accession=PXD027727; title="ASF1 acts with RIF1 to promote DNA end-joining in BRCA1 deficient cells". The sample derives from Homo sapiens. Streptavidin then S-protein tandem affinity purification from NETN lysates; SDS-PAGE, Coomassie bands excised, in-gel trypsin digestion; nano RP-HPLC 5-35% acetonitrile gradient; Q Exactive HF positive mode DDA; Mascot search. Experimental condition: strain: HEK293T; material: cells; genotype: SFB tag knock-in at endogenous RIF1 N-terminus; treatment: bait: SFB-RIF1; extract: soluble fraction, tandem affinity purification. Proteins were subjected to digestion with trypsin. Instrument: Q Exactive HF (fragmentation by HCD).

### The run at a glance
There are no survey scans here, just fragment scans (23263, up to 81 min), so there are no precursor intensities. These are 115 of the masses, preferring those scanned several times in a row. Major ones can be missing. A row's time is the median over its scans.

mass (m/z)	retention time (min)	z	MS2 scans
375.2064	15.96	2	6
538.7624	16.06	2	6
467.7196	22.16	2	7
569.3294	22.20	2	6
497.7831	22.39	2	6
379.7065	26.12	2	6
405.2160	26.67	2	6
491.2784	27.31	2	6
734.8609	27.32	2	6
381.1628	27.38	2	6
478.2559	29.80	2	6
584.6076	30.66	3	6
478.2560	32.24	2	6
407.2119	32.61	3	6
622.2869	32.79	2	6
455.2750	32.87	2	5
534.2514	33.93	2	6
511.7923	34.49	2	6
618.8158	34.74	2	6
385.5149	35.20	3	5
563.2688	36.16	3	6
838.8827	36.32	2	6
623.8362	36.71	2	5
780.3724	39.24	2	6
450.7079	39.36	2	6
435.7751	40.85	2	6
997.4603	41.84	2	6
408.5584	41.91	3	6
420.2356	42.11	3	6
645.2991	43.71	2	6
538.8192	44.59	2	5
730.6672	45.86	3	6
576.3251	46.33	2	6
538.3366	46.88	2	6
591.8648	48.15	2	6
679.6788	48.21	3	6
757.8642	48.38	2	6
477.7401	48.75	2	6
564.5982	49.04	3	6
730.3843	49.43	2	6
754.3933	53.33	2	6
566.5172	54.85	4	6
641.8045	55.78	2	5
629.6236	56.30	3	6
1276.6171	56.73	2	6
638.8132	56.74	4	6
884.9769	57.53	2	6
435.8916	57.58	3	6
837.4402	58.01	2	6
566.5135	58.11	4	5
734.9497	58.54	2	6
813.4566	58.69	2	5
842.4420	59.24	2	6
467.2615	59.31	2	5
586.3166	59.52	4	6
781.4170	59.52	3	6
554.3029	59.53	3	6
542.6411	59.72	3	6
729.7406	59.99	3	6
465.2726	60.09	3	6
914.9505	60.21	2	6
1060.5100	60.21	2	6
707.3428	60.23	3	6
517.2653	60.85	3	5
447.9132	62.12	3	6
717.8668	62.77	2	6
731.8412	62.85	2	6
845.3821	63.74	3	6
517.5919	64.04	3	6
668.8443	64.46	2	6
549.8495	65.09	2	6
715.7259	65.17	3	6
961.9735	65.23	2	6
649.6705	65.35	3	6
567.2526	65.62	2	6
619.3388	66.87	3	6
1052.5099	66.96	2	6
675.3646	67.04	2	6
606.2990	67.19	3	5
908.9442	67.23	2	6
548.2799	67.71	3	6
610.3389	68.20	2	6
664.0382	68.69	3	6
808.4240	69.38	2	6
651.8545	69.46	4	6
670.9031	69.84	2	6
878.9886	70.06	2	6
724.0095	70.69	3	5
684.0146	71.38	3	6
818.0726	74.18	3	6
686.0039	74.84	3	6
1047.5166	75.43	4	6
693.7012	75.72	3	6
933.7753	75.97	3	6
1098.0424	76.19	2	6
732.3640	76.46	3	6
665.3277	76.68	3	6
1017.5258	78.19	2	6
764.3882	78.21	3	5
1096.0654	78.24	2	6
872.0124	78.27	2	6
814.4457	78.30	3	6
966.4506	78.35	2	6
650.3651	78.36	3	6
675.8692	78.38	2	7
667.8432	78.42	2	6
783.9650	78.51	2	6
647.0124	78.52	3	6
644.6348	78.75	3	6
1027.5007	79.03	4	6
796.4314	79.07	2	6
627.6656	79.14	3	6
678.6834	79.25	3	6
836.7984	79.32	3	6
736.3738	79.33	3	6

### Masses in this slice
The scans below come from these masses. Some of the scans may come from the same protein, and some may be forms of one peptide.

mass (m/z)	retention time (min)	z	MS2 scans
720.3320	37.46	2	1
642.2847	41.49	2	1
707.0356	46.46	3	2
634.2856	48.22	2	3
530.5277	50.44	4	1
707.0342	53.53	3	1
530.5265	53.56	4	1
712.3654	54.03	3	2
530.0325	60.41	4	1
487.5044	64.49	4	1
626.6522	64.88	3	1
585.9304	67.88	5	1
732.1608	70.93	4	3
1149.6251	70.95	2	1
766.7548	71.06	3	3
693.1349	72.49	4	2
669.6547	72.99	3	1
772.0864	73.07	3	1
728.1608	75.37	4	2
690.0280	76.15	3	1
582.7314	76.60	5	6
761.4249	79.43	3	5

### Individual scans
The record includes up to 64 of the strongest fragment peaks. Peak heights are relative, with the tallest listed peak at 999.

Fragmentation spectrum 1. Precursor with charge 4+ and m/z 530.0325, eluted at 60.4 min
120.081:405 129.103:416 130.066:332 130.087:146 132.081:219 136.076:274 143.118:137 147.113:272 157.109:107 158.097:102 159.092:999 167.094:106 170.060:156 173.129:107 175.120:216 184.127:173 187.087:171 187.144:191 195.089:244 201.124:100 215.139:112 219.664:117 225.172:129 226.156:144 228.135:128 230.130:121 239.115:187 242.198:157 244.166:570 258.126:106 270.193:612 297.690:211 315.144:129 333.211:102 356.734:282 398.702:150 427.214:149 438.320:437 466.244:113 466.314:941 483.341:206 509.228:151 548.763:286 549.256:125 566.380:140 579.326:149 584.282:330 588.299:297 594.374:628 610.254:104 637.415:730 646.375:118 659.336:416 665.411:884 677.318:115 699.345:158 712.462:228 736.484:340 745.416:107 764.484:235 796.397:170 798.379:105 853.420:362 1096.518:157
Assigned peaks: 159.092 = W immonium | 466.314 = b4 | 665.411 = b6 | 637.415 = a6 | 594.374 = b5 | 270.193 = b2 | 244.166 = y2 | 438.320 = a4 | 659.336 = y6 | 129.103 = y1-H2O | 853.420 = y8 | 736.484 = a7 | 584.282 = y11++ | 588.299 = y5 | 548.763 = y10++ | 147.113 = y1 | 195.089 = GH internal | 764.484 = b7 | 175.120 = b3-H2O++ | 297.690 = b5++ | 184.127 = b3++ | 796.397 = y7 | 1096.518 = y10 | 242.198 = a2 | 398.702 = y7++ | 427.214 = y8++ | 130.087 = y1-NH3 | 226.156 = y2-H2O | 566.380 = a5 | 315.144 = WAG internal | 228.135 = VQ internal | 230.130 = WA-CO internal | 677.318 = y12++ | 258.126 = WA internal | 167.094 = GH-CO internal | 333.211 = b6++
Top candidate: RIPVQAVWAGWGHASE[Methyl]NPK (0.85)
Protein: Acetyl-CoA carboxylase 1 (ACACA, Q13085) (or a close relative)

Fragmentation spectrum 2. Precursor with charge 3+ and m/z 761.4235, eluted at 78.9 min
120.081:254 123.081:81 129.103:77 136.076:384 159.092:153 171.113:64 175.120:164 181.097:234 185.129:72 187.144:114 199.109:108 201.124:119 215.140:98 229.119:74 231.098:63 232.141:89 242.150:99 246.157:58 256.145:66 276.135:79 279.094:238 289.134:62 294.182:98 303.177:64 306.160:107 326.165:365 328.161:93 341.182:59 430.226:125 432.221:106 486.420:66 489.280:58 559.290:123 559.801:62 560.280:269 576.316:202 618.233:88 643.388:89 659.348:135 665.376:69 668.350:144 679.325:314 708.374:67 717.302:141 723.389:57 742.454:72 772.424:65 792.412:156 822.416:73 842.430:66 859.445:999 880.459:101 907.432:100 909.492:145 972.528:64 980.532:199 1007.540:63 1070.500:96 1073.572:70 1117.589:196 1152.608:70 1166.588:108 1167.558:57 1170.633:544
Assigned peaks: 859.445 = y8 | 1170.633 = y11 | 576.316 = y6 | 175.120 = y1 | 159.092 = W immonium | 430.226 = y8++ | 559.290 = y6-NH3 | 185.129 = b2 | 1073.572 = y10 | 972.528 = y9 | 341.182 = b4-H2O | 489.280 = y5
Top candidate: IASSIVAQTAGIPTLPWSGSGLR (0.90)
Protein: Acetyl-CoA carboxylase 1 (ACACA, Q13085)
Probable second peptide in the scan: LQVEHTVTEEITDVDLVHAQIHVAEGR, charge 4, m/z 760.40; its peaks: 232.141 = y2 | 242.150 = b2 | 432.221 = y4 | 668.350 = y6 | 708.374 = b6 | 909.492 = y8 | 980.532 = y9 | 1117.589 = y10

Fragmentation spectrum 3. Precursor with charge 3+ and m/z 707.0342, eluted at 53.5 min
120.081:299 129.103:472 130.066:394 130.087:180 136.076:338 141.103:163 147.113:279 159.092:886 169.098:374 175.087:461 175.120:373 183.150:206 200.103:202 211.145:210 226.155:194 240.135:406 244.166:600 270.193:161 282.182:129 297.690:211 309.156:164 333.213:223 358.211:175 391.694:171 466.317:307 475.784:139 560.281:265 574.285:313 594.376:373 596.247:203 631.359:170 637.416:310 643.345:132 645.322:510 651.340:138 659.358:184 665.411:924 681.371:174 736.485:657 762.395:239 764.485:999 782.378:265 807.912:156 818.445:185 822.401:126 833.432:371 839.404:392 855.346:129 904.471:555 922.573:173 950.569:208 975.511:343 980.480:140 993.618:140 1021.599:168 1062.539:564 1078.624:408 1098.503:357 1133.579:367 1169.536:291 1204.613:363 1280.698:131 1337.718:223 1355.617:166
Compared with scan 1, the neutral mass is about 1.98 Da heavier. Recurring here: that scan's b4, b5, b5++, b6, b6++, b7, y1 and y2. Moved by the same mass: scan 1's y10 to 1098.503.
Assigned peaks: 764.485 = b7 | 665.411 = b6 | 159.092 = W immonium | 736.485 = a7 | 244.166 = y2 | 645.322 = y6 | 129.103 = y1-H2O | 1078.624 = b10 | 839.404 = y8 | 175.120 = b3-H2O++ | 594.376 = b5 | 1098.503 = y10 | 574.285 = y5 | 637.416 = a6 | 466.317 = b4 | 1169.536 = y11 | 147.113 = y1 | 782.378 = y7 | 333.213 = b6++ | 1337.718 = b12 | 297.690 = b5++ | 211.145 = IP internal | 950.569 = b8 | 183.150 = IP-CO internal | 200.103 = QA internal | 226.155 = y2-H2O | 130.087 = y1-NH3 | 358.211 = y3 | 681.371 = PVQAVW internal | 391.694 = y7++ | 1021.599 = b9 | 1355.617 = y12 | 270.193 = b2 | 807.912 = b15-H2O++ | 475.784 = b8++ | 1280.698 = b11
Top candidate: RIPVQAVWAGW[Oxidation]GHASENPK (0.90)
Protein: Acetyl-CoA carboxylase 1 (ACACA, Q13085) (or a close relative)

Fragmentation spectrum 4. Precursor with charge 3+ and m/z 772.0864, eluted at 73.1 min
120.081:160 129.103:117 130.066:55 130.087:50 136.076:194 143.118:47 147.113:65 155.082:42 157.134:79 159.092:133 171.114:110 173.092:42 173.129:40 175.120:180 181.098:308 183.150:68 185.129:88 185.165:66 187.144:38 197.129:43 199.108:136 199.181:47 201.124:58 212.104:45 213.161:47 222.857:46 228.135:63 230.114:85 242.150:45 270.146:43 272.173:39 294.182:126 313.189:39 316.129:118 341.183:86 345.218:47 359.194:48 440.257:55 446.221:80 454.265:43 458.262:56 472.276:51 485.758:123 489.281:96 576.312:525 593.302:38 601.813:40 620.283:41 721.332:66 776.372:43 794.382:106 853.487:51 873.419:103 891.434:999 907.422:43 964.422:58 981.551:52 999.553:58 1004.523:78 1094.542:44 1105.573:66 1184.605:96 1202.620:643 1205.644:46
Against scan 2, this peptide measures about 31.99 Da heavier. Shared peaks include scan 2's b2, y1, y5 and y6. Shifted by that mass, divided by the ion's charge: scan 2's y8 to 891.434, y8++ to 446.221, y9 to 1004.523, y10 to 1105.573, y11 to 1202.620.
Assigned peaks: 891.434 = y8 | 1202.620 = y11 | 576.312 = y6 | 181.098 = PT-H2O internal | 175.120 = y1 | 199.108 = PT internal | 159.092 = W immonium | 316.129 = PW[Dioxidation] internal | 171.114 = VA internal | 794.382 = y7 | 873.419 = y8-H2O | 489.281 = y5 | 1184.605 = y11-H2O | 185.129 = b2 | 341.183 = b4-H2O | 230.114 = QT internal | 446.221 = y8++ | 157.134 = a2 | 1004.523 = y9 | 185.165 = IV-CO internal | 1105.573 = y10 | 999.553 = b11 | 201.124 = SI internal | 853.487 = b9-H2O | 472.276 = b5 | 359.194 = b4 | 213.161 = IV internal | 143.118 = VA-CO internal | 242.150 = AGI internal | 212.104 = QT-H2O internal | 776.372 = y7-H2O | 454.265 = b5-H2O | 173.092 = TA internal | 155.082 = TA-H2O internal | 173.129 = SI-CO internal | 601.813 = y11++ | 593.302 = y11-NH3++
Top candidate: IASSIVAQTAGIPTLPW[Dioxidation]SGSGLR (0.90)
Protein: Acetyl-CoA carboxylase 1 (ACACA, Q13085)

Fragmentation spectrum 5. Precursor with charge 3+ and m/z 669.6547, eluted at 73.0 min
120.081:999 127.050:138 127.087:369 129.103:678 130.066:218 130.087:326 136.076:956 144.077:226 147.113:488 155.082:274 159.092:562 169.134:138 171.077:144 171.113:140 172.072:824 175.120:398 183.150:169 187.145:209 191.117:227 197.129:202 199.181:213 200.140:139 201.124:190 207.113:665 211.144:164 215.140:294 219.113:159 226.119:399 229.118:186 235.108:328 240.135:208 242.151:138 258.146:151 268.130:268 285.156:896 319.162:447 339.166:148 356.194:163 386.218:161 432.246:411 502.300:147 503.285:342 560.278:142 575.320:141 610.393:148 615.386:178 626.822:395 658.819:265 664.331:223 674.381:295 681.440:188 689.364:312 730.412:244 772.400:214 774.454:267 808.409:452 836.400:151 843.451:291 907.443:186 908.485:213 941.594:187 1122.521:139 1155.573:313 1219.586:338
Assigned peaks: 120.081 = F immonium | 285.156 = b3 | 172.072 = b2 | 129.103 = y1-H2O | 159.092 = W immonium | 147.113 = y1 | 319.162 = y3 | 432.246 = y4 | 626.822 = y12-CH4SO++ | 503.285 = y5 | 1219.586 = y11 | 130.087 = y1-NH3 | 689.364 = y6 | 268.130 = b3-NH3 | 658.819 = y12++ | 144.077 = a2 | 772.400 = y7-CH4SO | 907.443 = y8 | 356.194 = b4 | 836.400 = y7 | 339.166 = b4-NH3 | 1122.521 = y10 | 242.151 = GIA internal
Top candidate: NGIAFMGPPSQAM[Oxidation]WALGDK (0.99)
Protein: Acetyl-CoA carboxylase 1 (ACACA, Q13085)

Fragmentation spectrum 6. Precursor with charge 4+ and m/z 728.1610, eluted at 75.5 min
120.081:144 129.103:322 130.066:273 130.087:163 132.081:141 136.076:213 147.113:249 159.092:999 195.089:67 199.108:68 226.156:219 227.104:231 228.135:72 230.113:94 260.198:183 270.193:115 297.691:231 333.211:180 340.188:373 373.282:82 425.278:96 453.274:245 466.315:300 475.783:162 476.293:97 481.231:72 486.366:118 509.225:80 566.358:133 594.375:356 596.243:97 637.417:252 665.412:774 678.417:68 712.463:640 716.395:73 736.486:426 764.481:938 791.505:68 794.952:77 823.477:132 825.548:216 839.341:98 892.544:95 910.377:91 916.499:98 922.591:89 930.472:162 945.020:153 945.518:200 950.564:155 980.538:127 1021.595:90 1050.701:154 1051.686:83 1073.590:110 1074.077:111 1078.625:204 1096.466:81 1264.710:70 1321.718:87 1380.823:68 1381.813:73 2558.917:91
Relative to scan 3, the neutral mass is about 790.53 Da heavier. Shared peaks include scan 3's b6, b6++, b7, b8, b8++, b9, b10 and y1.
Assigned peaks: 159.092 = W immonium | 764.481 = b7 | 665.412 = b6 | 712.463 = y6 | 736.486 = a7 | 340.188 = LPE internal | 594.375 = b5 | 129.103 = y1-H2O | 466.315 = b4 | 637.417 = a6 | 147.113 = y1 | 453.274 = LPEL internal | 227.104 = PE internal | 297.691 = b5++ | 226.156 = PK internal | 825.548 = y7 | 1078.625 = b10 | 945.518 = y17++ isotope | 260.198 = y2 | 333.211 = b6++ | 130.087 = y1-NH3 | 930.472 = b17++ | 475.783 = b8++ | 950.564 = b8 | 1050.701 = y9 | 945.020 = y17++ | 566.358 = PELLL internal | 823.477 = y15++ | 980.538 = y18++ | 486.366 = y4 | 270.193 = b2 | 1073.590 = y19++ | 1021.595 = b9 | 1321.718 = b12 | 373.282 = y3 | 794.952 = y14++ | 228.135 = VQ internal | 1264.710 = b11 | 1380.823 = y12 | 199.108 = PE-CO internal | 678.417 = PKLPEL internal | 195.089 = GH internal
Top candidate: RIPVQAVWAGWGHASENPKLPELLLK (0.99)
Protein: Acetyl-CoA carboxylase 1 (ACACA, Q13085)

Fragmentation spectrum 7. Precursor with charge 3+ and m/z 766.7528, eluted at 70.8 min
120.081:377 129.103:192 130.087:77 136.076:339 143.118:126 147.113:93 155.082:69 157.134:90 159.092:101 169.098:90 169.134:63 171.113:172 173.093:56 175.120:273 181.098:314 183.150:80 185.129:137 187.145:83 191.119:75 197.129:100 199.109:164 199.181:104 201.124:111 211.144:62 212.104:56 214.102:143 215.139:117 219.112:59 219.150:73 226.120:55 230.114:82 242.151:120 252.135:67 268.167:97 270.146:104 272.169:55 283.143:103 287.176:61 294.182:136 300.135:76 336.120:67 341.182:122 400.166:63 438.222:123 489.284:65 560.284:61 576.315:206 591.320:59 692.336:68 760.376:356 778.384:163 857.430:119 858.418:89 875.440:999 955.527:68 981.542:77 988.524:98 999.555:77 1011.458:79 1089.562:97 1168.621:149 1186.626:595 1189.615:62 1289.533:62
Assigned peaks: 875.440 = y8 | 1186.626 = y11 | 760.376 = y7-H2O | 181.098 = PT-H2O internal | 175.120 = y1 | 576.315 = y6 | 171.113 = VA internal | 199.109 = PT internal | 778.384 = y7 | 1168.621 = y11-H2O | 185.129 = b2 | 143.118 = VA-CO internal | 438.222 = y8++ | 341.182 = b4-H2O | 242.151 = AGI internal | 857.430 = y8-H2O | 215.139 = TL internal | 201.124 = SI internal | 159.092 = W immonium | 197.129 = TL-H2O internal | 988.524 = y9 | 1089.562 = y10 | 268.167 = GIP internal | 157.134 = a2 | 858.418 = y8-NH3 | 187.145 = TL-CO internal | 230.114 = QT internal | 183.150 = IP-CO internal | 999.555 = b11 | 981.542 = b11-H2O | 300.135 = PW[Oxidation] internal | 155.082 = TA-H2O internal | 489.284 = y5 | 211.144 = IP internal | 212.104 = QT-H2O internal | 173.093 = TA internal
Top candidate: IASSIVAQTAGIPTLPW[Oxidation]SGSGLR (0.40)
Protein: Acetyl-CoA carboxylase 1 (ACACA, Q13085), if the peptide is right

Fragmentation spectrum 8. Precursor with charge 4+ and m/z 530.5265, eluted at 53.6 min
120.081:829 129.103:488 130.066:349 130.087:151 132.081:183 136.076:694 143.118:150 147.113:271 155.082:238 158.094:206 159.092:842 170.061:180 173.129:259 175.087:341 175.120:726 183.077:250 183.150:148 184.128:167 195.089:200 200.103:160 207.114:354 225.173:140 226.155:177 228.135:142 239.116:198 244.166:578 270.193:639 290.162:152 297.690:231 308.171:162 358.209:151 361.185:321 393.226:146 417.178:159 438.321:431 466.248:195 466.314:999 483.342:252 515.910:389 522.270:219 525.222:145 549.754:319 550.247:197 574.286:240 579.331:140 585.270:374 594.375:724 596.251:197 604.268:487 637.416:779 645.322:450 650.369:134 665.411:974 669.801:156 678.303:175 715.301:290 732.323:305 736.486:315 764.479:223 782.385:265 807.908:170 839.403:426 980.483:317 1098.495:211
The same neutral mass as scan 3, at another charge and at about the same time. Recurring here: scan 3's y1, y2, y3, y5, y6, y7, y8 and y10.
Assigned peaks: 466.314 = b4 | 665.411 = b6 | 159.092 = W immonium | 637.416 = a6 | 175.120 = b3-H2O++ | 594.375 = b5 | 270.193 = b2 | 244.166 = y2 | 129.103 = y1-H2O | 645.322 = y6 | 438.321 = a4 | 839.403 = y8 | 585.270 = y11++ | 549.754 = y10++ | 736.486 = a7 | 147.113 = y1 | 782.385 = y7 | 574.286 = y5 | 297.690 = b5++ | 764.479 = b7 | 1098.495 = y10 | 195.089 = GH internal | 226.155 = y2-H2O | 184.128 = b3++ | 200.103 = QA internal | 669.801 = y12-NH3++ | 358.209 = y3 | 130.087 = y1-NH3 | 228.135 = VQ internal
Top candidate: RIPVQAVWAGW[Oxidation]GHASENPK (0.75)
Protein: Acetyl-CoA carboxylase 1 (ACACA, Q13085) (or a close relative), if the peptide is right

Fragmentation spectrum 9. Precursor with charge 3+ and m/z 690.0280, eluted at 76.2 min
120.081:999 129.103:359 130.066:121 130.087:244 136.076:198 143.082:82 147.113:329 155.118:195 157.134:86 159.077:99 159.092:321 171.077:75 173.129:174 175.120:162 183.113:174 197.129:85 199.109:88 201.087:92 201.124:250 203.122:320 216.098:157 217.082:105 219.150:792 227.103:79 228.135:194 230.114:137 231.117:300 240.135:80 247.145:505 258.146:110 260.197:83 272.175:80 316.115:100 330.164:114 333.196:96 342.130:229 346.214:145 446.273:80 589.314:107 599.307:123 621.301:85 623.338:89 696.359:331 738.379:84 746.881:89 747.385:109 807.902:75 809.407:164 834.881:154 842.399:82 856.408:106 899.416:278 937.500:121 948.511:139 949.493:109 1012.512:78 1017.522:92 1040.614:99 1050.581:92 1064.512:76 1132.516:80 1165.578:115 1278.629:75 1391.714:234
Assigned peaks: 120.081 = F immonium | 219.150 = a2 | 247.145 = b2 | 129.103 = y1-H2O | 696.359 = y12++ | 147.113 = y1 | 203.122 = VM-CO internal | 231.117 = VM internal | 201.124 = VT internal | 130.087 = y1-NH3 | 1391.714 = y12 | 342.130 = PED internal | 136.076 = Y immonium | 173.129 = VT-CO internal | 183.113 = VT-H2O internal | 809.407 = y7 | 346.214 = b3 | 937.500 = y8 | 747.385 = y13++ isotope | 316.115 = N[Deamidated]AE internal | 1050.581 = y9 | 201.087 = AE internal | 623.338 = y5 | 746.881 = y13++ | 199.109 = TP internal | 260.197 = y2 | 227.103 = PE internal
Top candidate: FVVMVTPEDLKAN[Deamidated]AEYIK (0.98)
Protein: Acetyl-CoA carboxylase 1 (ACACA, Q13085) (or a close relative)

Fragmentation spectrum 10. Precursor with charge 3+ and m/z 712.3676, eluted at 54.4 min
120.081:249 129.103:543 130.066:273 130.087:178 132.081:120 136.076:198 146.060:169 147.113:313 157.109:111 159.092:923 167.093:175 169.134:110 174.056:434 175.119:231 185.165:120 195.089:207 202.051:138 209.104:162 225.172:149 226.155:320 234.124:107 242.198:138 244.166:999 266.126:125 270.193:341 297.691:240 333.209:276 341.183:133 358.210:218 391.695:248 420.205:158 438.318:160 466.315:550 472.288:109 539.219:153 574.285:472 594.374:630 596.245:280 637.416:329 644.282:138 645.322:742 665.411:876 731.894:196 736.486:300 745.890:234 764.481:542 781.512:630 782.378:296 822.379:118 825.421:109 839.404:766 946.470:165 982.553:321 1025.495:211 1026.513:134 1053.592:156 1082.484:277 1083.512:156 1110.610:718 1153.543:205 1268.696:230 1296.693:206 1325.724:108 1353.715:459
Relative to scan 3, the neutral mass is about 16.00 Da heavier. The peaks in common include scan 3's y1, y2, y3, y5, y6, y7, y7++ and y8. Shifted by that mass: scan 3's b11 to 1296.693, b12 to 1353.715.
Assigned peaks: 244.166 = y2 | 159.092 = W immonium | 665.411 = b6 | 839.404 = y8 | 645.322 = y6 | 1110.610 = b10 | 594.374 = b5 | 466.315 = b4 | 129.103 = y1-H2O | 764.481 = b7 | 574.285 = y5 | 1353.715 = b12 | 270.193 = b2 | 637.416 = a6 | 982.553 = b8 | 226.155 = y2-H2O | 147.113 = y1 | 736.486 = a7 | 782.378 = y7 | 333.209 = b6++ | 391.695 = y7++ | 297.691 = b5++ | 745.890 = b13++ | 175.119 = b3-H2O++ | 1268.696 = a11 | 358.210 = y3 | 195.089 = GH internal | 1296.693 = b11 | 1153.543 = y11 | 130.087 = y1-NH3 | 167.093 = GH-CO internal | 946.470 = b17++ | 209.104 = HA internal | 438.318 = a4 | 420.205 = y8++ | 1053.592 = b9 | 242.198 = a2 | 341.183 = y3-NH3 | 266.126 = GHA internal | 822.379 = y8-NH3 | 1325.724 = a12
Top candidate: RIPVQAVW[Dioxidation]AGWGHASENPK (0.90)
Protein: Acetyl-CoA carboxylase 1 (ACACA, Q13085) (or a close relative)

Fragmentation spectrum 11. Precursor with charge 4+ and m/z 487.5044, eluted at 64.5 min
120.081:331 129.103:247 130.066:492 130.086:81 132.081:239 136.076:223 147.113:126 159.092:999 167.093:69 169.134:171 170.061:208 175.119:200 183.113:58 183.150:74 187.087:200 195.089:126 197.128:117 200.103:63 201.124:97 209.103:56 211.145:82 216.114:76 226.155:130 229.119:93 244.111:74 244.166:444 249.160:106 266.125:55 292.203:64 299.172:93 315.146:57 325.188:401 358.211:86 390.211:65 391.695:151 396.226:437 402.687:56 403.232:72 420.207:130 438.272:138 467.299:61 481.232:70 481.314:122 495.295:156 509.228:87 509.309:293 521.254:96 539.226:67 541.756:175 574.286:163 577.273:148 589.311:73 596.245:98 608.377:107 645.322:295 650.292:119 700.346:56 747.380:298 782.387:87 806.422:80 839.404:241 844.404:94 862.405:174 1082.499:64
Compared with scan 3, the neutral mass is about 172.09 Da lighter. The peaks in common include that scan's y1, y2, y3, y5, y6, y7, y7++ and y8.
Assigned peaks: 159.092 = W immonium | 244.166 = y2 | 396.226 = PVQA internal | 325.188 = PVQ internal | 645.322 = y6 | 509.309 = b5 | 129.103 = y1-H2O | 839.404 = y8 | 541.756 = y10++ | 574.286 = y5 | 495.295 = PVQAV internal | 391.695 = y7++ | 577.273 = y11++ | 438.272 = b4 | 226.155 = y2-H2O | 420.207 = y8++ | 147.113 = y1 | 481.314 = a5 | 608.377 = b6 | 299.172 = VQA internal | 782.387 = y7 | 358.211 = y3 | 211.145 = b2 | 130.086 = y1-NH3 | 183.150 = a2 | 1082.499 = y10 | 292.203 = b3-H2O | 315.146 = WAG internal | 266.125 = GHA internal
Top candidate: IPVQAVWAGWGHASENPK (0.99)
Protein: Acetyl-CoA carboxylase 1 (ACACA, Q13085) (or a close relative)
Probable second peptide in the scan: IDTGWLDR, charge 2, m/z 488.25; its peaks: 175.119 = y1 | 229.119 = b2 | 403.232 = y3 | 589.311 = y4 | 747.380 = y6 | 862.405 = y7

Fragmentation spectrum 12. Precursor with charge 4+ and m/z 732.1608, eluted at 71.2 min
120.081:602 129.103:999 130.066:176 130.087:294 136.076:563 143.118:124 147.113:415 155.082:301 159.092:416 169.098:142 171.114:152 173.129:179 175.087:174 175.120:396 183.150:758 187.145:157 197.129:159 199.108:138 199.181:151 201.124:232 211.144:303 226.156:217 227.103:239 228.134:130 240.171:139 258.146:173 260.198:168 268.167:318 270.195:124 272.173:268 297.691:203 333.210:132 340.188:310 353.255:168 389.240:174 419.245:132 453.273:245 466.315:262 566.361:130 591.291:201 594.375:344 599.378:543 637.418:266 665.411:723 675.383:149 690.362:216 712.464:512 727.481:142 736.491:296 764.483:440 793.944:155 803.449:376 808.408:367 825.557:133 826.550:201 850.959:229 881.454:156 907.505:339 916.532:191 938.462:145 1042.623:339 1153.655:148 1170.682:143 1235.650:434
Assigned peaks: 129.103 = y1-H2O | 665.411 = b6 | 712.464 = y6 | 764.483 = b7 | 159.092 = W immonium | 147.113 = y1 | 175.120 = b3-H2O++ | 808.408 = b15-NH3++ | 594.375 = b5 | 340.188 = LPE internal | 736.491 = a7 | 130.087 = y1-NH3 | 637.418 = a6 | 466.315 = b4 | 453.273 = LPEL internal | 297.691 = b5++ | 260.198 = y2 | 187.145 = y3++ | 881.454 = b16++ | 938.462 = b17++ | 333.210 = b6++ | 566.361 = PELLL internal | 270.195 = b2
Top candidate: RIPVQAVWAGW[Oxidation]GHASENPKLPELLLK (0.15); alternatively RIPVQAVW[Oxidation]AGWGHASENPKLPELLLK (0.15)
The site of the modification is ambiguous.
Protein: Acetyl-CoA carboxylase 1 (ACACA, Q13085), if the peptide is right

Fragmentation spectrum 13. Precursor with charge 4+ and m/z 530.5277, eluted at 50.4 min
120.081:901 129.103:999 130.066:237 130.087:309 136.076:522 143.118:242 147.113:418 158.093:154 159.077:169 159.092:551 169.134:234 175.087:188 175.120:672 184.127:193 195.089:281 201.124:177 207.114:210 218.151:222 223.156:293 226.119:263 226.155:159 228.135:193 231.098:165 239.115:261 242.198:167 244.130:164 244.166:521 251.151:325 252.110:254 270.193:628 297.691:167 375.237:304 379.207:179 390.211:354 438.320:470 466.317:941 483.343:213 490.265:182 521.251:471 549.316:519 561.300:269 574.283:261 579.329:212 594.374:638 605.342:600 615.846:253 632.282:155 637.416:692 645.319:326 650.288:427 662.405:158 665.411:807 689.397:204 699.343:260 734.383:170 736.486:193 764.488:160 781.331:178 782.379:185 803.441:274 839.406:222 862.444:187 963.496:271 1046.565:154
The same neutral mass as scan 3, at another charge, but 3 min earlier. The peaks in common include scan 3's b6, b7, y1, y2, y5, y6, y7 and y8.
Assigned peaks: 129.103 = y1-H2O | 466.317 = b4 | 665.411 = b6 | 637.416 = a6 | 175.120 = b3-H2O++ | 594.374 = b5 | 270.193 = b2 | 159.092 = W immonium | 244.166 = y2 | 438.320 = a4 | 147.113 = y1 | 645.319 = y6 | 130.087 = y1-NH3 | 574.283 = y5 | 839.406 = y8 | 184.127 = b3++ | 736.486 = a7 | 782.379 = y7 | 242.198 = a2 | 297.691 = b5++ | 244.130 = y4++ | 764.488 = b7 | 226.155 = y2-H2O
Top candidate: RIPVQAVWAGW[Oxidation]GHASENPK (0.55); alternatively RIPVQAVW[Oxidation]AGWGHASENPK (0.15)
The site of the modification is ambiguous.
Protein: Acetyl-CoA carboxylase 1 (ACACA, Q13085) (or a close relative), if the peptide is right

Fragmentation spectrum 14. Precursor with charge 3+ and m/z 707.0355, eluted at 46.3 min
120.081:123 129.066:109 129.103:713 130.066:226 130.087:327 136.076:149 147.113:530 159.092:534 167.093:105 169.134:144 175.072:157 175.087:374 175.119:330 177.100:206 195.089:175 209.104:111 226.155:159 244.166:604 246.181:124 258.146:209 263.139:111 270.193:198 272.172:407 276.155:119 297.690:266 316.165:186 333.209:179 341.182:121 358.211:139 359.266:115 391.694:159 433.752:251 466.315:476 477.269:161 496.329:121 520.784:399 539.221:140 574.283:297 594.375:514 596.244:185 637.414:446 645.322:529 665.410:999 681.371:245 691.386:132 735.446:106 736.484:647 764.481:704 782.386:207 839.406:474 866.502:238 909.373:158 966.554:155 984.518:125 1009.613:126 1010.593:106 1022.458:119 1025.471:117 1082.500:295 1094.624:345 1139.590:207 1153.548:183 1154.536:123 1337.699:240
Same precursor as scan 3, but 7 min earlier. A modification may sit on another residue here, which would move the fragments between the two sites. Shared peaks include that scan's y1, y2, y3, y5, y6, y7, y7++ and y8.
Assigned peaks: 665.410 = b6 | 129.103 = y1-H2O | 764.481 = b7 | 736.484 = a7 | 244.166 = y2 | 159.092 = W immonium | 147.113 = y1 | 645.322 = y6 | 594.375 = b5 | 466.315 = b4 | 839.406 = y8 | 637.414 = a6 | 1094.624 = b10 | 175.119 = b3-H2O++ | 130.087 = y1-NH3 | 574.283 = y5 | 1082.500 = y10 | 297.690 = b5++ | 782.386 = y7 | 270.193 = b2 | 1153.548 = y11 | 333.209 = b6++ | 195.089 = GH internal | 391.694 = y7++ | 226.155 = y2-H2O | 966.554 = b8 | 358.211 = y3 | 341.182 = y3-NH3 | 1025.471 = y9 | 209.104 = HA internal | 129.066 = AG internal | 167.093 = GH-CO internal
Top candidate: RIPVQAVW[Oxidation]AGWGHASENPK (0.90)
Protein: Acetyl-CoA carboxylase 1 (ACACA, Q13085) (or a close relative)

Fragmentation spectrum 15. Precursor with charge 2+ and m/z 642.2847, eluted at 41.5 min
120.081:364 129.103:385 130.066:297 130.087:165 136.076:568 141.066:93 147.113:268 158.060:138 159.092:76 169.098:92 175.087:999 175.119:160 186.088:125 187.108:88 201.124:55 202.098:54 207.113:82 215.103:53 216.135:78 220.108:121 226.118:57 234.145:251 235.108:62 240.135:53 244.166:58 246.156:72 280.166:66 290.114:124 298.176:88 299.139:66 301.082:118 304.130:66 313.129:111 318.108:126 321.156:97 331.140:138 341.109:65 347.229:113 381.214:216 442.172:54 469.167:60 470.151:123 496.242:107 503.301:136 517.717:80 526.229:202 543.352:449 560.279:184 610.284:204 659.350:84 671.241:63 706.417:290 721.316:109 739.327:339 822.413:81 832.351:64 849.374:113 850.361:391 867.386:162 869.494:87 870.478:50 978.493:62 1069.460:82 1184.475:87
Assigned peaks: 850.361 = y7-NH3 | 129.103 = y1-H2O | 120.081 = F immonium | 739.327 = y6 | 147.113 = y1 | 234.145 = y2 | 381.214 = y3 | 610.284 = y5 | 526.229 = y8-H2O++ | 130.087 = y1-NH3 | 867.386 = y7 | 849.374 = y7-H2O | 721.316 = y6-H2O | 496.242 = y4 | 187.108 = a2 | 1069.460 = y8 | 216.135 = y2-H2O | 159.092 = W immonium | 215.103 = b2
Top candidate: VDW[Oxidation]QENDFSK (0.90)
Protein: Acetyl-CoA carboxylase 1 (ACACA, Q13085)

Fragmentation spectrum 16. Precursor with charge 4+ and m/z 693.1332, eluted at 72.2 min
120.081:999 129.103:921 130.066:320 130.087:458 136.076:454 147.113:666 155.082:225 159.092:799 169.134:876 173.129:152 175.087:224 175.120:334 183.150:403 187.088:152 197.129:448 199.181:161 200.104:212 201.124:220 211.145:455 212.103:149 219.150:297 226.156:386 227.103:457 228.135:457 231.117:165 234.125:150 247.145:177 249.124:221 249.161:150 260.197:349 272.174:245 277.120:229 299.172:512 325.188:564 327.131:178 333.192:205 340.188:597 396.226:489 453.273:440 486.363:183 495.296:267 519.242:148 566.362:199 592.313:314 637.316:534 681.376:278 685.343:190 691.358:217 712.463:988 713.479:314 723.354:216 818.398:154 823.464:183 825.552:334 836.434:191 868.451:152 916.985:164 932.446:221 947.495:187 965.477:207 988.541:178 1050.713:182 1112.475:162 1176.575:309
Assigned peaks: 712.463 = y6 | 129.103 = y1-H2O | 159.092 = W immonium | 147.113 = y1 | 340.188 = LPE internal | 325.188 = PVQ internal | 299.172 = VQA internal | 396.226 = PVQA internal | 130.087 = y1-NH3 | 211.145 = b2 | 453.273 = LPEL internal | 183.150 = a2 | 260.197 = y2 | 825.552 = y7 | 681.376 = PVQAVW internal | 495.296 = PVQAV internal | 823.464 = y15++ | 486.363 = y4 | 988.541 = y18++
Top candidate: IPVQAVWAGW[Oxidation]GHASENPKLPELLLK (0.30); alternatively IPVQAVW[Oxidation]AGWGHASENPKLPELLLK (0.05)
The site of the modification is ambiguous.
Protein: Acetyl-CoA carboxylase 1 (ACACA, Q13085), if the peptide is right

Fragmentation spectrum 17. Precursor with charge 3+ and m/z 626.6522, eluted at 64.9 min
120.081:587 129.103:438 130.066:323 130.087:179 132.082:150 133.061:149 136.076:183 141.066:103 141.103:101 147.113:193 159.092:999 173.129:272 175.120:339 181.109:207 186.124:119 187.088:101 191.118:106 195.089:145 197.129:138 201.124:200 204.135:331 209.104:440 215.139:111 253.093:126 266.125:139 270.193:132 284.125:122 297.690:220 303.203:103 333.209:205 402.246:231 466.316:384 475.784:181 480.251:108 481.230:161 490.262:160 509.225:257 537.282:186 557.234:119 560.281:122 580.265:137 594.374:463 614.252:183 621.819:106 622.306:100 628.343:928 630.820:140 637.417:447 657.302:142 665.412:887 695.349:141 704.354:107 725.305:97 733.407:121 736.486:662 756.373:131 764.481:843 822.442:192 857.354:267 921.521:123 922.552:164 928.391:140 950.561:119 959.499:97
Relative to scan 6, the neutral mass is about 1031.68 Da lighter. Shared peaks include scan 6's b4, b5, b5++, b6, b6++, b7, b8 and b8++.
Assigned peaks: 159.092 = W immonium | 665.412 = b6 | 764.481 = b7 | 736.486 = a7 | 594.374 = b5 | 637.417 = a6 | 466.316 = b4 | 175.120 = b3-H2O++ | 857.354 = y8 | 297.690 = b5++ | 333.209 = b6++ | 614.252 = y6 | 475.784 = b8++ | 133.061 = y1 | 928.391 = y9 | 266.125 = GHA internal | 270.193 = b2 | 950.561 = b8 | 557.234 = y5
Top candidate: RIPVQAVWAGWGHASEN (0.99)
Protein: Acetyl-CoA carboxylase 1 (ACACA, Q13085) (or a close relative)

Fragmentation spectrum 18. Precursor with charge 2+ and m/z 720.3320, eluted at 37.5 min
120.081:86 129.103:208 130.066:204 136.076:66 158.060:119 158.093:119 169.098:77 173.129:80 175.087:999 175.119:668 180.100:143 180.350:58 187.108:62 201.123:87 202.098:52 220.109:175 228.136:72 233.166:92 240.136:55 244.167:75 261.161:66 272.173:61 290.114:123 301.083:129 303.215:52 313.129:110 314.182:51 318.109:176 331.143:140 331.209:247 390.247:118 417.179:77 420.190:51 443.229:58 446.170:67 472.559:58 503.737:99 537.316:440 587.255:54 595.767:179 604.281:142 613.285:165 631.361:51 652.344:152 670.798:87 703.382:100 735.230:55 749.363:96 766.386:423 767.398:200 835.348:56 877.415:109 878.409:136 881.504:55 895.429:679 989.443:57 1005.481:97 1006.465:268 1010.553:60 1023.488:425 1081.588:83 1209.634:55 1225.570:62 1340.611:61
Against scan 15, this peptide measures about 156.09 Da heavier. Shifted by that mass: scan 15's y1 to 303.215 (y2 here), y2 to 390.247 (y3 here), y3 to 537.316 (y4 here), y4 to 652.344 (y5 here), y5 to 766.386 (y6 here).
Assigned peaks: 895.429 = y7 | 175.119 = y1 | 537.316 = y4 | 1023.488 = y8 | 766.386 = y6 | 1006.465 = y8-NH3 | 318.109 = DW[Oxidation] internal | 613.285 = y9++ | 652.344 = y5 | 604.281 = y9-H2O++ | 331.143 = W[Oxidation]Q internal | 878.409 = y7-NH3 | 290.114 = DW[Oxidation]-CO internal | 158.093 = y1-NH3 | 390.247 = y3 | 877.415 = y7-H2O | 503.737 = y8-NH3++ | 1005.481 = y8-H2O | 749.363 = y6-NH3 | 670.798 = y10++ | 120.081 = F immonium | 417.179 = b3 | 446.170 = DW[Oxidation]Q internal | 1225.570 = y9 | 187.108 = a2 | 303.215 = y2
Top candidate: VDW[Oxidation]QENDFSKR (0.90)
Protein: Acetyl-CoA carboxylase 1 (ACACA, Q13085)

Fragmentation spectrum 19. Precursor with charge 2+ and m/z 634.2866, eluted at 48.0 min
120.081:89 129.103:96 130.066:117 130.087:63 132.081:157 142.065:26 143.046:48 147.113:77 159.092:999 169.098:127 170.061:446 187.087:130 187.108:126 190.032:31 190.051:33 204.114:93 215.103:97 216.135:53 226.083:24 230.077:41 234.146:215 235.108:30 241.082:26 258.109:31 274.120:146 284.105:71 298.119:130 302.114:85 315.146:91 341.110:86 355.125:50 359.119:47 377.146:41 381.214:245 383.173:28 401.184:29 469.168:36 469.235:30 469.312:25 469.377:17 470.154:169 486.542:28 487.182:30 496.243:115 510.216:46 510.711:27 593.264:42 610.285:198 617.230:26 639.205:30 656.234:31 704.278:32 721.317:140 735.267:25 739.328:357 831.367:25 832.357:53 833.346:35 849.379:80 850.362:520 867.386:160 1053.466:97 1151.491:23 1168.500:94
Compared with scan 15, this peptide measures about 16.00 Da lighter. The peaks in common include that scan's b2, y1, y2, y3, y4, y5, y6 and y7. Moved by the same mass: scan 15's y8 to 1053.466.
Assigned peaks: 159.092 = W immonium | 850.362 = y7-NH3 | 739.328 = y6 | 381.214 = y3 | 234.146 = y2 | 610.285 = y5 | 867.386 = y7 | 274.120 = DW-CO internal | 721.317 = y6-H2O | 187.108 = a2 | 496.243 = y4 | 215.103 = b2 | 1053.466 = y8 | 129.103 = y1-H2O | 1168.500 = y9 | 315.146 = WQ internal | 120.081 = F immonium | 341.110 = END-H2O internal | 302.114 = DW internal | 849.379 = y7-H2O | 147.113 = y1 | 130.087 = y1-NH3 | 216.135 = y2-H2O | 359.119 = END internal | 593.264 = y5-NH3 | 230.077 = ND internal | 377.146 = NDF internal | 258.109 = QE internal | 487.182 = QEND internal | 235.108 = FS internal | 401.184 = b3 | 383.173 = b3-H2O
Top candidate: VDWQENDFSK (0.99)
Protein: Acetyl-CoA carboxylase 1 (ACACA, Q13085)

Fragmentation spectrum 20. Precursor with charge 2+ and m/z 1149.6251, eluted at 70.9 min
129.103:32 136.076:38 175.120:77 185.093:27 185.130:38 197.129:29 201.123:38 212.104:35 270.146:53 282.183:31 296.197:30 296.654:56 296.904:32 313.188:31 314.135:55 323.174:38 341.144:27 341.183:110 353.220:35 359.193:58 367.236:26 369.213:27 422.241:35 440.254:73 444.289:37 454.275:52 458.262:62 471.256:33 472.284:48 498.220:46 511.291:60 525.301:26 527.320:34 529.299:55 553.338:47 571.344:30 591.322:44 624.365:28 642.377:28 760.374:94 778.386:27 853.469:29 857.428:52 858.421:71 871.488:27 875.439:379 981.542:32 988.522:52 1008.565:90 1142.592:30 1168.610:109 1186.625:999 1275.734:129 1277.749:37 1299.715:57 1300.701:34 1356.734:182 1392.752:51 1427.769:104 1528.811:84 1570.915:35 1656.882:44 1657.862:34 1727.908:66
Relative to scan 2, the neutral mass is about 15.99 Da heavier. Shared peaks include that scan's b2 and y1. Shifted by that mass: scan 2's y8 to 875.439, y9 to 988.522, y11 to 1186.625.
Assigned peaks: 1186.625 = y11 | 875.439 = y8 | 1356.734 = y13 | 341.183 = b4-H2O | 1168.610 = y11-H2O | 1427.769 = y14 | 760.374 = y7-H2O | 1528.811 = y15 | 175.120 = y1 | 858.421 = y8-NH3 | 1727.908 = y17 | 359.193 = b4 | 1299.715 = y12 | 454.275 = b5-H2O | 988.522 = y9 | 857.428 = y8-H2O | 472.284 = b5 | 553.338 = b6-H2O | 1656.882 = y16 | 185.130 = b2 | 201.123 = SI internal | 981.542 = b11-H2O | 571.344 = b6 | 853.469 = b9-H2O | 642.377 = b7 | 624.365 = b7-H2O | 369.213 = GIPT internal | 778.386 = y7 | 871.488 = b9
Top candidate: IASSIVAQTAGIPTLPW[Oxidation]SGSGLR (0.65)
Protein: Acetyl-CoA carboxylase 1 (ACACA, Q13085), if the peptide is right

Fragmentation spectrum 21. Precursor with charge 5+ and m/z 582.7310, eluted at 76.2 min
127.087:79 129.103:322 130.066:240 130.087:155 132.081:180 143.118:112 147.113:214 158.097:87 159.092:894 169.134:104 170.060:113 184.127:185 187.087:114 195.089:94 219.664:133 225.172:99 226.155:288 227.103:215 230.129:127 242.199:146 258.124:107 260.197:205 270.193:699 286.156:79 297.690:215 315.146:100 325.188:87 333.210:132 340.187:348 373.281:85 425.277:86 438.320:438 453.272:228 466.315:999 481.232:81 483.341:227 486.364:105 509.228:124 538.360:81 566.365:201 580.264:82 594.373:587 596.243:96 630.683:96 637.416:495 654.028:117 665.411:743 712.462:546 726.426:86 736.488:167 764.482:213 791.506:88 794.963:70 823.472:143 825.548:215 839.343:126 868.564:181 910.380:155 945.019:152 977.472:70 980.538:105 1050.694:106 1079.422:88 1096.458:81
Same neutral mass as scan 6, at another charge. Recurring here: scan 6's y4, y6, y7, y9, y14++, y15++, y17++ and y18++.
Assigned peaks: 466.315 = b4 | 159.092 = W immonium | 665.411 = b6 | 270.193 = b2 | 594.373 = b5 | 712.462 = y6 | 637.416 = a6 | 438.320 = a4 | 340.187 = LPE internal | 129.103 = y1-H2O | 226.155 = PK internal | 453.272 = LPEL internal | 227.103 = PE internal | 297.690 = b5++ | 825.548 = y7 | 147.113 = y1 | 764.482 = b7 | 260.197 = y2 | 184.127 = b3++ | 736.488 = a7 | 130.087 = y1-NH3 | 945.019 = y17++ | 242.199 = a2 | 823.472 = y15++ | 333.210 = b6++ | 230.129 = WA-CO internal | 654.028 = y18+++ | 258.124 = WA internal | 1050.694 = y9 | 980.538 = y18++ | 486.364 = y4 | 315.146 = WAG internal | 195.089 = GH internal | 325.188 = PVQ internal | 726.426 = y13++ | 373.281 = y3 | 286.156 = VW internal | 127.087 = b2-NH3++ | 794.963 = y14++
Top candidate: RIPVQAVWAGWGHASENPKLPELLLK (0.99)
Protein: Acetyl-CoA carboxylase 1 (ACACA, Q13085)

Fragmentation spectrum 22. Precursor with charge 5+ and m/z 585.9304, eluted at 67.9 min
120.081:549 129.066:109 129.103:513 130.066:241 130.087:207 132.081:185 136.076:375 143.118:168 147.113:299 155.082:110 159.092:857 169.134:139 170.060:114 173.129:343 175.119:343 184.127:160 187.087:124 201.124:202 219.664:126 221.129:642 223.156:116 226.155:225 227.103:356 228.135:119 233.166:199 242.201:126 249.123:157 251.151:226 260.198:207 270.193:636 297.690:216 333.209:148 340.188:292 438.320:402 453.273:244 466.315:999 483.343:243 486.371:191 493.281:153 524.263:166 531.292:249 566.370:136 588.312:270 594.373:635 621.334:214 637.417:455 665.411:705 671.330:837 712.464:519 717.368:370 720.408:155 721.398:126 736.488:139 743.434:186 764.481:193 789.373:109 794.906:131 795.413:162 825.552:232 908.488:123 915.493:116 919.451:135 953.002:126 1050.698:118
Assigned peaks: 466.315 = b4 | 159.092 = W immonium | 665.411 = b6 | 270.193 = b2 | 594.373 = b5 | 712.464 = y6 | 129.103 = y1-H2O | 637.417 = a6 | 438.320 = a4 | 227.103 = PE internal | 175.119 = b3-H2O++ | 147.113 = y1 | 340.188 = LPE internal | 453.273 = LPEL internal | 825.552 = y7 | 226.155 = PK internal | 297.690 = b5++ | 130.087 = y1-NH3 | 260.198 = y2 | 764.481 = b7 | 486.371 = y4 | 184.127 = b3++ | 333.209 = b6++ | 736.488 = a7 | 242.201 = a2 | 228.135 = VQ internal | 1050.698 = y9 | 129.066 = AG internal
Top candidate: RIPVQAVWAGW[Oxidation]GHASENPKLPELLLK (0.40); alternatively RIPVQAVW[Oxidation]AGWGHASENPKLPELLLK (0.20); alternatively RIPVQAVWAGWGH[Oxidation]ASENPKLPELLLK (0.10)
The site of the modification is ambiguous.
Protein: Acetyl-CoA carboxylase 1 (ACACA, Q13085), if the peptide is right

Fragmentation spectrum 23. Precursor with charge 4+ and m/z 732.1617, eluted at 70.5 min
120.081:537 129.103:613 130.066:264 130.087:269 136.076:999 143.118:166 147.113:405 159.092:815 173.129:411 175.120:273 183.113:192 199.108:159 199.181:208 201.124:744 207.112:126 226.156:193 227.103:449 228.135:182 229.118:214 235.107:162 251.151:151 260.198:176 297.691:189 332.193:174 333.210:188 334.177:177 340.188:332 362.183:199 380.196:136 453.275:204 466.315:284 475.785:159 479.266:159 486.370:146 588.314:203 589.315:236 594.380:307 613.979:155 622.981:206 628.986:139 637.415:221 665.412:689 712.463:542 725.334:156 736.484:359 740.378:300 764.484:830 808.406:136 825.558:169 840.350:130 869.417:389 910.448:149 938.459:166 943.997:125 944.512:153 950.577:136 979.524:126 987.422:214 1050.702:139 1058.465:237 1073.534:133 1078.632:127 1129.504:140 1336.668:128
Assigned peaks: 764.484 = b7 | 159.092 = W immonium | 665.412 = b6 | 129.103 = y1-H2O | 712.463 = y6 | 147.113 = y1 | 736.484 = a7 | 340.188 = LPE internal | 594.380 = b5 | 466.315 = b4 | 175.120 = b3-H2O++ | 130.087 = y1-NH3 | 637.415 = a6 | 453.275 = LPEL internal | 297.691 = b5++ | 333.210 = b6++ | 260.198 = y2 | 825.558 = y7 | 938.459 = b17++ | 475.785 = b8++ | 944.512 = y17-NH3++ | 486.370 = y4 | 1050.702 = y9 | 808.406 = b15-NH3++ | 950.577 = b8 | 1078.632 = b10 | 979.524 = y18-H2O++ | 943.997 = y17-H2O++
Top candidate: RIPVQAVWAGW[Oxidation]GHASENPKLPELLLK (0.30); alternatively RIPVQAVWAGWGH[Oxidation]ASENPKLPELLLK (0.05)
The site of the modification is ambiguous.
Protein: Acetyl-CoA carboxylase 1 (ACACA, Q13085), if the peptide is right

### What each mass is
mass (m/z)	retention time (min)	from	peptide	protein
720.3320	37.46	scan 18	VDW[Oxidation]QENDFSKR	ACACA
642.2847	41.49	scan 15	VDW[Oxidation]QENDFSK	ACACA
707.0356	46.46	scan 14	RIPVQAVW[Oxidation]AGWGHASENPK	ACACA (or a close relative)
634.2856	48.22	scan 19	VDWQENDFSK	ACACA
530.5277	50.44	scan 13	RIPVQAVWAGW[Oxidation]GHASENPK (uncertain)	ACACA (or a close relative), if the peptide is right
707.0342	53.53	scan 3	RIPVQAVWAGW[Oxidation]GHASENPK	ACACA (or a close relative)
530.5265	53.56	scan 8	RIPVQAVWAGW[Oxidation]GHASENPK (uncertain)	ACACA (or a close relative), if the peptide is right
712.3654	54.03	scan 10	RIPVQAVW[Dioxidation]AGWGHASENPK	ACACA (or a close relative)
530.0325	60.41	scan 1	RIPVQAVWAGWGHASE[Methyl]NPK	ACACA (or a close relative)
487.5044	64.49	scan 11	IPVQAVWAGWGHASENPK	ACACA (or a close relative)
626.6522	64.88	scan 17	RIPVQAVWAGWGHASEN	ACACA (or a close relative)
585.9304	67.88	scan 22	RIPVQAVWAGW[Oxidation]GHASENPKLPELLLK (only a guess)	ACACA, if the peptide is right
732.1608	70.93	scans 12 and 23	RIPVQAVWAGW[Oxidation]GHASENPKLPELLLK (only a guess)	ACACA, if the peptide is right
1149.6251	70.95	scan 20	IASSIVAQTAGIPTLPW[Oxidation]SGSGLR (uncertain)	ACACA, if the peptide is right
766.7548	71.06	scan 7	IASSIVAQTAGIPTLPW[Oxidation]SGSGLR (only a guess)	ACACA, if the peptide is right
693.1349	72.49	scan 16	IPVQAVWAGW[Oxidation]GHASENPKLPELLLK (only a guess)	ACACA, if the peptide is right
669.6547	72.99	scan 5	NGIAFMGPPSQAM[Oxidation]WALGDK	ACACA
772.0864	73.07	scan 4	IASSIVAQTAGIPTLPW[Dioxidation]SGSGLR	ACACA
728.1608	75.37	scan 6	RIPVQAVWAGWGHASENPKLPELLLK	ACACA
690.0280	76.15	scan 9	FVVMVTPEDLKAN[Deamidated]AEYIK	ACACA (or a close relative)
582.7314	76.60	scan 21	RIPVQAVWAGWGHASENPKLPELLLK	ACACA
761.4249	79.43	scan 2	IASSIVAQTAGIPTLPWSGSGLR	ACACA

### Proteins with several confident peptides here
- Scans 1, 2, 3, 4, 5, 6, 9, 10, 11, 14, 15, 17, 18, 19 and 21: 9 peptides of Acetyl-CoA carboxylase 1 (ACACA, Q13085). These scans cover residues 153-170 and 199-277 of its 2346 residues. 4 of the peptides could also come from a close relative. Scans 7, 8, 12, 13, 16, 20, 22 and 23 may belong here too.